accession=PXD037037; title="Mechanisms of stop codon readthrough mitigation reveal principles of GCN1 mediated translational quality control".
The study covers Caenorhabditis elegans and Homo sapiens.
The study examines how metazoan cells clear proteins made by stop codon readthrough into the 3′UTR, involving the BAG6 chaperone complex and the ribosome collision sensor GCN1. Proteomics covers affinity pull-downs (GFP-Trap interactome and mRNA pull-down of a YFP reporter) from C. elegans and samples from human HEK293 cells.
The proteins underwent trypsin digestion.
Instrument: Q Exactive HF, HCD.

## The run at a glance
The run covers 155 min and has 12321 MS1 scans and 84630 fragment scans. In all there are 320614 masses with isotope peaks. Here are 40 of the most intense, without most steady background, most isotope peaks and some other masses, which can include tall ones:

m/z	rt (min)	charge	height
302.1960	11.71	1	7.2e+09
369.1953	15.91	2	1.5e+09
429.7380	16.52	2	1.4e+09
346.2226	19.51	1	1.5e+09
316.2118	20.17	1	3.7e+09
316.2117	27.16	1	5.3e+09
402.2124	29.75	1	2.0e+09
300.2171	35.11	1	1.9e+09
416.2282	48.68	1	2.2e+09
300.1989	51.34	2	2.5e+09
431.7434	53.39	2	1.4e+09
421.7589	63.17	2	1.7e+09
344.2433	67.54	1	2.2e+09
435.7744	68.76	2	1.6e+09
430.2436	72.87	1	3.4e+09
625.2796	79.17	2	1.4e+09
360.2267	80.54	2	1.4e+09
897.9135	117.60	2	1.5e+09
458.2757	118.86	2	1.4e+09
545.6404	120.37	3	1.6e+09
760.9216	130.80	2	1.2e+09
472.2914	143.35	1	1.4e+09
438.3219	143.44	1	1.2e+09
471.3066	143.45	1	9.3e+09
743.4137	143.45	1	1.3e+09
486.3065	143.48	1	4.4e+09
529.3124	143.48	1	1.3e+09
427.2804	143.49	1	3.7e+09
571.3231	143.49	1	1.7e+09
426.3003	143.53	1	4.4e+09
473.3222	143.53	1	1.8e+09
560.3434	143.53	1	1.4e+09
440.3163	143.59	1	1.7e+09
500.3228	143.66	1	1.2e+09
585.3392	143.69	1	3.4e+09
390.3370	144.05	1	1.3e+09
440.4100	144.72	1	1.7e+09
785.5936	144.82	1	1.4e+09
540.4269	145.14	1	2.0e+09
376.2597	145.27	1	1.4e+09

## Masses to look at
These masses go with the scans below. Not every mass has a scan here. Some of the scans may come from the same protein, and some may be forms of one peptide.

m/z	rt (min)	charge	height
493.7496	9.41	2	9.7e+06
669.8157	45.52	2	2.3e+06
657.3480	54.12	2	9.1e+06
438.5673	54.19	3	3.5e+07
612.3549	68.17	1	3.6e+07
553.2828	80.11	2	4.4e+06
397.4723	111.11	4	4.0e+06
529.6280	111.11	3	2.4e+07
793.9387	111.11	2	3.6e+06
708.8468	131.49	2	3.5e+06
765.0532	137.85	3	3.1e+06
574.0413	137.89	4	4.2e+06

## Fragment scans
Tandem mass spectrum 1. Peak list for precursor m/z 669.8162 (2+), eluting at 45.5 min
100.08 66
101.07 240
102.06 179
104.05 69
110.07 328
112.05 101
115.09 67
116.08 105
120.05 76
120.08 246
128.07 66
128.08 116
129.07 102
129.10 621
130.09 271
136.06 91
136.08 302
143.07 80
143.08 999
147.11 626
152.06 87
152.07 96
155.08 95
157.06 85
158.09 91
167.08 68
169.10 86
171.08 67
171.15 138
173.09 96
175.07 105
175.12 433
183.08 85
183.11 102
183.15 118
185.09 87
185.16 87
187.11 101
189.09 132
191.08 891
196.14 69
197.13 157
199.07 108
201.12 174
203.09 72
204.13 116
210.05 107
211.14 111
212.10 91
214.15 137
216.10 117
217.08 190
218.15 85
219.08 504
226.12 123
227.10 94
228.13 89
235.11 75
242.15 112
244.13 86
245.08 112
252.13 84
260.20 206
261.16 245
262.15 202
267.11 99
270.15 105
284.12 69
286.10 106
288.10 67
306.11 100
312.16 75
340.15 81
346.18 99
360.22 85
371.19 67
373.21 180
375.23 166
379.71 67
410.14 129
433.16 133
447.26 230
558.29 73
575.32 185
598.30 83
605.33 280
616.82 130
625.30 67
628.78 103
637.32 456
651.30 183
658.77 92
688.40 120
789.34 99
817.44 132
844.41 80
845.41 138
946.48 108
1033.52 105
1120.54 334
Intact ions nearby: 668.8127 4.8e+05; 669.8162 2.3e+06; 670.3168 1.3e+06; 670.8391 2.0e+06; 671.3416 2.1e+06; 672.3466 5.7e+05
Match: SMSSEEIQSVNK
Assignment confidence: very strong
From: PUA domain-containing protein (C11D2.7, Q8MXH7)
Fragment annotation:
immonium Q	101.07
immonium E	102.06
immonium M	104.05
y1-H2O	129.10
y1-NH3	130.09
y1	147.11
a2	191.08
b2	219.08
y2-NH3	244.13
y2	261.16
b3-H2O	288.10
b3	306.11
y3	360.22
internal EIQ	371.19
internal SSEE	433.16
y4	447.26
y5-NH3	558.29
y5	575.32
y6	688.40
y7	817.44
y8	946.48
y9	1033.52
y10	1120.54

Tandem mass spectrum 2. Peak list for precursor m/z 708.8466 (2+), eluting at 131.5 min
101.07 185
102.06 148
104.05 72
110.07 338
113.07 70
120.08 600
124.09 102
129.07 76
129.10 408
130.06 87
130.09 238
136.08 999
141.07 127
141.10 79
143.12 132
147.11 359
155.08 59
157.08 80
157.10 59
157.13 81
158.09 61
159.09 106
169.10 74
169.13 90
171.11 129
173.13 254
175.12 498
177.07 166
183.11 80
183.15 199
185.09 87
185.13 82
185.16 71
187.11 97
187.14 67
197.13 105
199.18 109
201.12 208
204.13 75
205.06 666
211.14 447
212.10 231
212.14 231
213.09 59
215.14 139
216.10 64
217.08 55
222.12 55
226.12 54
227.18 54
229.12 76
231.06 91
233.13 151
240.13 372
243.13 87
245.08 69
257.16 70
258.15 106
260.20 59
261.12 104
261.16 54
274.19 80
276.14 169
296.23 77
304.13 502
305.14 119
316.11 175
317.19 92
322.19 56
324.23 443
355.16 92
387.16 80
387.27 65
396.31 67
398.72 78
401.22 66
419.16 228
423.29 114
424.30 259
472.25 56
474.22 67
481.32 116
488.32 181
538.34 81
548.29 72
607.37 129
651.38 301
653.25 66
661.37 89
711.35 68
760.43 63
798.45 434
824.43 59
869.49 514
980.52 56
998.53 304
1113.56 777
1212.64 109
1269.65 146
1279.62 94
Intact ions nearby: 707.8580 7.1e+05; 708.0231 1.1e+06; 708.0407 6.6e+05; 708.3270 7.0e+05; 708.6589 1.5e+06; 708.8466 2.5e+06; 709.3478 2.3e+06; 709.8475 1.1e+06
Match: M[Oxidation]GVDEAFYTLVR
Assignment confidence: very strong
From: Ras protein let-60 (let-60, P22981)
Fragment annotation:
immonium E	102.06
immonium M	104.05
immonium F	120.08
internal GV-CO	129.10
immonium Y	136.08
b2-CH4SO	141.07
internal GV	157.10
y1-NH3	158.09
y1	175.12
a2	177.07
internal TL-CO	187.14
internal TL-H2O	197.13
b2	205.06
internal TL	215.14
internal DE-CO	217.08
b3-CH4SO	240.13
internal DE	245.08
y2-NH3	257.16
y2	274.19
a3	276.14
b3	304.13
b4-CH4SO	355.16
y3	387.27
b4	419.16
y4	488.32
y5	651.38
y6	798.45
y7	869.49
y8-H2O	980.52
y8	998.53
y9	1113.56
y10	1212.64
y11	1269.65

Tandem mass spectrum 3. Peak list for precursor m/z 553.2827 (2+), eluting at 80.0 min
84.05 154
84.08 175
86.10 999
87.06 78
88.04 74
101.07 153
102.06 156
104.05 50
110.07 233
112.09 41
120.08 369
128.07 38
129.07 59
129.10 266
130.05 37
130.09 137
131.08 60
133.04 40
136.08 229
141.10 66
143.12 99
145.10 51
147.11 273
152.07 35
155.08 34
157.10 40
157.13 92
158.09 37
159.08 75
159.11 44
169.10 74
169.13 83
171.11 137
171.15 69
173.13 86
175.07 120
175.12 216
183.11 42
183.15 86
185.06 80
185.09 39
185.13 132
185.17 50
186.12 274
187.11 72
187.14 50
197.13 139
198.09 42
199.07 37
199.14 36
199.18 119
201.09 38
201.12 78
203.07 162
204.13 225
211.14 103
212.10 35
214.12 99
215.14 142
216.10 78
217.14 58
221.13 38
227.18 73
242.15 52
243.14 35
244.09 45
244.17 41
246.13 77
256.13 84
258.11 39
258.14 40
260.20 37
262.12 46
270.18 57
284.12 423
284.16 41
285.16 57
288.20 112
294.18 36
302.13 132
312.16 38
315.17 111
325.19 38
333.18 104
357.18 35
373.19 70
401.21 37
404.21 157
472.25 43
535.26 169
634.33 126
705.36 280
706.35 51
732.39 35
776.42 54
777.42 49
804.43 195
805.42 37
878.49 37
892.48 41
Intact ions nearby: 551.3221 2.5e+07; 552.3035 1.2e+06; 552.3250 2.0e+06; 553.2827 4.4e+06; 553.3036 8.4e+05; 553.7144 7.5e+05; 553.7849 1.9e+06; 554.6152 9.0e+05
Match: DSVVAVMAEGK
Assignment confidence: very strong
From: PUA domain-containing protein (C11D2.7, Q8MXH7)
Fragment annotation:
immonium E-H2O	84.05
immonium K-NH3	84.08
a1	88.04
immonium E	102.06
immonium M	104.05
y1-H2O	129.10
y1-NH3	130.09
y1	147.11
a2	175.07
b2-H2O	185.06
y2-H2O	186.12
y2-NH3	187.11
b2	203.07
y2	204.13
internal AEG	258.11
internal VVA	270.18
b3-H2O	284.12
y3-H2O	315.17
y3	333.18
internal AVMA	373.19
b4	401.21
y4	404.21
y5	535.26
y6	634.33
y7	705.36
y8	804.43

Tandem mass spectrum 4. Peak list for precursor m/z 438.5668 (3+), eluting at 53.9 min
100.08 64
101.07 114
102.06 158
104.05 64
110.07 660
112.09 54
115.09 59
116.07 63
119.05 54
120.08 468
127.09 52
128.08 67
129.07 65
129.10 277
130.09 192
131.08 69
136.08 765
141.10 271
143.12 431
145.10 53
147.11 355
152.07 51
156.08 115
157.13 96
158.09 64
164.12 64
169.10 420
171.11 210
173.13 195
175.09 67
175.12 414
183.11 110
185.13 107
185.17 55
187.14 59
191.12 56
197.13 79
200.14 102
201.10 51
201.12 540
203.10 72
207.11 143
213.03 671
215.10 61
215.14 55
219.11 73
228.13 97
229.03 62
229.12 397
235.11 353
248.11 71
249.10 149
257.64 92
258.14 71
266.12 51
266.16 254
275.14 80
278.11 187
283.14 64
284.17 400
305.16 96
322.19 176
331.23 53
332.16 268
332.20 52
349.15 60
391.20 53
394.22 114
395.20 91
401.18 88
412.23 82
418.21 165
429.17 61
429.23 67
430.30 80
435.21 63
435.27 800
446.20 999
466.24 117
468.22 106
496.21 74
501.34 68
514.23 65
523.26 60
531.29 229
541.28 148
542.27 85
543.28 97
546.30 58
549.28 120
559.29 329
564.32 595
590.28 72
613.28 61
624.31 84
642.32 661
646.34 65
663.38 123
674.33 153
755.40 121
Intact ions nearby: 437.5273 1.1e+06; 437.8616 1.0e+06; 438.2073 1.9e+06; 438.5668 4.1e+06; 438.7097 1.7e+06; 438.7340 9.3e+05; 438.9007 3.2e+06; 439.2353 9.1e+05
Match: PAYNIITEQHK
Assignment confidence: very strong
From: MICOS complex subunit Mic10 (F54A3.5, Q9N4K0)
Fragment annotation:
immonium Q	101.07
immonium E	102.06
immonium H	110.07
y1-H2O	129.10
y1-NH3	130.09
immonium Y	136.08
a2	141.10
y1	147.11
b2	169.10
y2-H2O	266.16
y2	284.17
b3	332.16
internal AYN	349.15
internal YNI	391.20
y3-H2O	394.22
y3-NH3	395.20
y3	412.23
a4	418.21
b4	446.20
internal TEQH	496.21
y4-H2O	523.26
a5	531.29
y4	541.28
b5-NH3	542.27
b5	559.29
y5-H2O	624.31
y5	642.32
y6	755.40

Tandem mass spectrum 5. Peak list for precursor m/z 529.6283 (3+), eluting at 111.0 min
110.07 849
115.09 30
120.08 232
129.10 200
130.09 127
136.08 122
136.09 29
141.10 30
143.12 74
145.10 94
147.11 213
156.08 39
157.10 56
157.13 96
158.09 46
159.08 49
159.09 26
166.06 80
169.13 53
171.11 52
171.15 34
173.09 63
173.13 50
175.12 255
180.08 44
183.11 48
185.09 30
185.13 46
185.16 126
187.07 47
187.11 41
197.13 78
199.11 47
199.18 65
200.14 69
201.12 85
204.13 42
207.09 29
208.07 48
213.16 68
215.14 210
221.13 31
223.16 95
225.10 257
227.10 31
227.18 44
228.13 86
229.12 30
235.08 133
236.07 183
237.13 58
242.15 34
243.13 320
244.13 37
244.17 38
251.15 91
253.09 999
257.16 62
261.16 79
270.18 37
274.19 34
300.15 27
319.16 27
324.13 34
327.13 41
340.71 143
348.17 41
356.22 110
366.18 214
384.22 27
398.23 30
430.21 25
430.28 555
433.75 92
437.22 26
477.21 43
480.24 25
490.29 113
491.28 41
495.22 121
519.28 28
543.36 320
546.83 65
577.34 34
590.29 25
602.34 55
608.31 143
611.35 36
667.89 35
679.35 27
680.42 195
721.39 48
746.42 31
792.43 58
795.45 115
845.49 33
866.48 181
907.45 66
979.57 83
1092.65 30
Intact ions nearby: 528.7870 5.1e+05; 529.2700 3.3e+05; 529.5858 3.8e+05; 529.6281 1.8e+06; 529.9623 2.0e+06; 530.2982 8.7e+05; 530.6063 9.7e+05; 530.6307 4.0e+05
Match: DHIELLADHLGVVR
Assignment confidence: very strong
From: PUA domain-containing protein (C11D2.7, Q8MXH7)
Fragment annotation:
immonium H	110.07
internal GV-CO	129.10
internal LG-CO	143.12
internal GV	157.10
internal LA-CO	157.13
y1-NH3	158.09
internal AD-CO	159.08
internal LG	171.11
y1	175.12
internal LA	185.13
internal AD	187.07
internal LL-CO	199.18
internal IE-CO	215.14
internal HI-CO	223.16
a2	225.10
internal LL	227.18
b2-H2O	235.08
internal IE	243.13
internal HI	251.15
b2	253.09
y2-NH3	257.16
internal LGV	270.18
y2	274.19
internal LAD	300.15
internal ADH	324.13
y6++	340.71
b3-H2O	348.17
internal IEL	356.22
b3	366.18
y7++	398.23
y4	430.28
y8++	433.75
internal LADH	437.22
b4-H2O	477.21
y9++	490.29
y13+++	491.28
b4	495.22
y5	543.36
y10++	546.83
b5-H2O	590.29
y11-H2O++	602.34
b5	608.31
y11++	611.35
y12++	667.89
y6	680.42
b6	721.39
b7	792.43
y7	795.45
y8	866.48
b8	907.45
y9	979.57
y10	1092.65

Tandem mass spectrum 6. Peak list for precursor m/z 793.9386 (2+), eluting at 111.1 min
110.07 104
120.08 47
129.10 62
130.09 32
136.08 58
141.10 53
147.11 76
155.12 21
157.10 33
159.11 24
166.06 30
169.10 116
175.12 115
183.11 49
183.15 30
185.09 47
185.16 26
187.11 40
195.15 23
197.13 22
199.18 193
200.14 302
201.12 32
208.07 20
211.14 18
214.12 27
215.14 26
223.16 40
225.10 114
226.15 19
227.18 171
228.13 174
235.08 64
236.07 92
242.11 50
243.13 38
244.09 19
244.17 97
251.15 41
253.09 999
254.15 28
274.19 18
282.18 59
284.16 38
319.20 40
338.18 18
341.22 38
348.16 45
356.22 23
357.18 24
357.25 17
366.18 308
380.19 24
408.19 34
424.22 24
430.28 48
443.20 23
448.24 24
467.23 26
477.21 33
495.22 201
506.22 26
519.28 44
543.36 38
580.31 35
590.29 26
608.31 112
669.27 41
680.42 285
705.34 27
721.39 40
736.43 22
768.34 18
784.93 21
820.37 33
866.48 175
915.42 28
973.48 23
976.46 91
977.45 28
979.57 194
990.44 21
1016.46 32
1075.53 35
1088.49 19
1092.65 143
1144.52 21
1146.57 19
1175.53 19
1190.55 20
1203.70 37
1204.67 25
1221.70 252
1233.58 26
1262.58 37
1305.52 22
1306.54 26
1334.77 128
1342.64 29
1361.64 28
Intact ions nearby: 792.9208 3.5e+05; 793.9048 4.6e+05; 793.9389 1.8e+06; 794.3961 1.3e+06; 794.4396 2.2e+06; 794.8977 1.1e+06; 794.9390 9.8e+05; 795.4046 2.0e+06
The same neutral mass as scan 5, in a different charge state and at about the same time. The peaks in common include that scan's y1, y2, y4, y5, y6, y8, y9 and y10.
Match: DHIELLADHLGVVR
Assignment confidence: very strong
From: PUA domain-containing protein (C11D2.7, Q8MXH7)
Fragment annotation:
immonium H	110.07
internal GV-CO	129.10
internal GV	157.10
y1	175.12
internal LL-CO	199.18
internal IE-CO	215.14
internal HI-CO	223.16
a2	225.10
internal LL	227.18
b2-H2O	235.08
internal IE	243.13
internal HI	251.15
b2	253.09
y2	274.19
a3	338.18
b3-H2O	348.16
internal IEL	356.22
b3	366.18
internal HIE	380.19
y4	430.28
a4	467.23
b4-H2O	477.21
b4	495.22
y5	543.36
a5	580.31
b5-H2O	590.29
b5	608.31
y6	680.42
b6	721.39
y13++	736.43
p-H2O++	784.93
y8	866.48
y9	979.57
y10	1092.65
y11-H2O	1203.70
y11-NH3	1204.67
y11	1221.70
y12	1334.77

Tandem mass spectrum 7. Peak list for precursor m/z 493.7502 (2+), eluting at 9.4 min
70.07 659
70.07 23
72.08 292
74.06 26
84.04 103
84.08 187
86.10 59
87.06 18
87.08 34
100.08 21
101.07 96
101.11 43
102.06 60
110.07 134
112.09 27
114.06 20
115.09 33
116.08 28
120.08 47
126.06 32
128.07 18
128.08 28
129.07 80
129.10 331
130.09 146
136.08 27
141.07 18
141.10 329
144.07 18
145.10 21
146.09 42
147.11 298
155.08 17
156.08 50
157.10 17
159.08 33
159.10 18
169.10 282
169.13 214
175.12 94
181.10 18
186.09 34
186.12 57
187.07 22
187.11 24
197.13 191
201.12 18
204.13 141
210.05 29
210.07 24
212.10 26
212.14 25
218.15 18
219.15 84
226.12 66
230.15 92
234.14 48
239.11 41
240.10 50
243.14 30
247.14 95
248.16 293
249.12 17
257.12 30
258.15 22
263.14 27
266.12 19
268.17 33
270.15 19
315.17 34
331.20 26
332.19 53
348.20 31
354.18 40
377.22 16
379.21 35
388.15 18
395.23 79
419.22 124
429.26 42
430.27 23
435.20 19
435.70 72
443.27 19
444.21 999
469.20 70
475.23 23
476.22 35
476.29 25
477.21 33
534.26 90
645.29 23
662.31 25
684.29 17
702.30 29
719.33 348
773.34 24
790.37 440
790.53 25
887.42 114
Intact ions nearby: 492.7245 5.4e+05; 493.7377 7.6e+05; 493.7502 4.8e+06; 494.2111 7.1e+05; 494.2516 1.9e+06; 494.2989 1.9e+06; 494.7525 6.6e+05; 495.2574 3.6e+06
Match: VPAGQDSQGK
Assignment confidence: very strong
From: MICOS complex subunit Mic10 (F54A3.5, Q9N4K0)
Fragment annotation:
immonium P	70.07
immonium V	72.08
immonium Q-NH3	84.04
immonium K-NH3	84.08
immonium Q	101.07
immonium K	101.11
internal AG	129.07
y1-H2O	129.10
y1-NH3	130.09
internal PA-CO	141.10
y1	147.11
internal PA	169.10
a2	169.13
internal GQ	186.09
y2-H2O	186.12
y2-NH3	187.11
b2	197.13
y2	204.13
internal PAG	226.12
internal AGQ	257.12
b3	268.17
y3-NH3	315.17
y3	332.19
internal PAGQ	354.18
internal GQDS	388.15
y4	419.22
y9-NH3++	435.70
y9++	444.21
internal PAGQD	469.20
y5	534.26
y6-NH3	645.29
y6	662.31
y7-NH3	702.30
y7	719.33
y8-NH3	773.34
y8	790.37
y9	887.42

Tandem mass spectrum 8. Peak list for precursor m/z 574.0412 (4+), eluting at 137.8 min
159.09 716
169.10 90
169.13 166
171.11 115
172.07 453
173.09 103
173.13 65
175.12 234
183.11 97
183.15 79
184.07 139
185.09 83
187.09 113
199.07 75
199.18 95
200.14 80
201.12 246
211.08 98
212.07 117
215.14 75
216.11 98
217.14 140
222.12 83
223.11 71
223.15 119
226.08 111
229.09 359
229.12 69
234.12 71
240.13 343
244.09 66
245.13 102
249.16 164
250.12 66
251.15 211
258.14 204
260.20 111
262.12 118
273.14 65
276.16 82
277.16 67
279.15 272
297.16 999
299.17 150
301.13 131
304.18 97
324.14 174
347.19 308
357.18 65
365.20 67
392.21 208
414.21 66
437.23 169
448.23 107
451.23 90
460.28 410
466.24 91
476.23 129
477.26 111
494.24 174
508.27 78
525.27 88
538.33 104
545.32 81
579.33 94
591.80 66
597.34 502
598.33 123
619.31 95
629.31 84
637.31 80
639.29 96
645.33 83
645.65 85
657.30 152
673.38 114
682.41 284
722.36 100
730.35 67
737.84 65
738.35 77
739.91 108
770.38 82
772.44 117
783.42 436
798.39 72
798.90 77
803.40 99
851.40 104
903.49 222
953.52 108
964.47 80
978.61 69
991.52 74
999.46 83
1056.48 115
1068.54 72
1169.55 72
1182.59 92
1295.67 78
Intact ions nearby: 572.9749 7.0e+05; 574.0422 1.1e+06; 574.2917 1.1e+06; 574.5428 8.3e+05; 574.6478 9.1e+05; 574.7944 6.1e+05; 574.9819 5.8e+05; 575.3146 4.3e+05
Match: GNGIENLHYLNDGLWHLAEK
Assignment confidence: very strong
From: PUA domain-containing protein (C11D2.7, Q8MXH7)
Fragment annotation:
immonium W	159.09
b2	172.07
b3-H2O	211.08
b3-NH3	212.07
b3	229.09
y2-H2O	258.14
y2	276.16
y5++	299.17
y3	347.19
internal NLH	365.20
y6++	392.21
internal LHY	414.21
internal LWH	437.23
internal HLAE	451.23
y4	460.28
y8++	477.26
internal ENLH	494.24
internal WHLA	508.27
y5-H2O	579.33
y10++	591.80
y5	597.34
y6	783.42
y13++	798.39
y13++ 13C	798.90
y8	953.52
y9	1068.54
y10	1182.59
y11	1295.67

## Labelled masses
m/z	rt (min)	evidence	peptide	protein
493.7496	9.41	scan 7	VPAGQDSQGK	F54A3.5
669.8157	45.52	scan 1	SMSSEEIQSVNK	C11D2.7
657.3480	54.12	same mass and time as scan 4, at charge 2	PAYNIITEQHK	F54A3.5
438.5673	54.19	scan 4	PAYNIITEQHK	F54A3.5
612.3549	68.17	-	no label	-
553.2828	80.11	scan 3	DSVVAVMAEGK	C11D2.7
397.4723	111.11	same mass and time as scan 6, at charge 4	DHIELLADHLGVVR	C11D2.7
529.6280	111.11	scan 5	DHIELLADHLGVVR	C11D2.7
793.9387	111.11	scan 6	DHIELLADHLGVVR	C11D2.7
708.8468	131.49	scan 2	M[Oxidation]GVDEAFYTLVR	let-60
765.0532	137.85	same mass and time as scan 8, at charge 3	GNGIENLHYLNDGLWHLAEK	C11D2.7
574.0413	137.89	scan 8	GNGIENLHYLNDGLWHLAEK	C11D2.7

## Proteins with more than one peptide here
- Scans 1, 3, 5, 6 and 8: 4 peptides of PUA domain-containing protein (C11D2.7, Q8MXH7). These scans cover residues 57-70, 131-141 and 151-182 of its 185 residues.
- Scans 4 and 7: 2 peptides of MICOS complex subunit Mic10 (F54A3.5, Q9N4K0). These scans cover residues 84-104 of its 105 residues.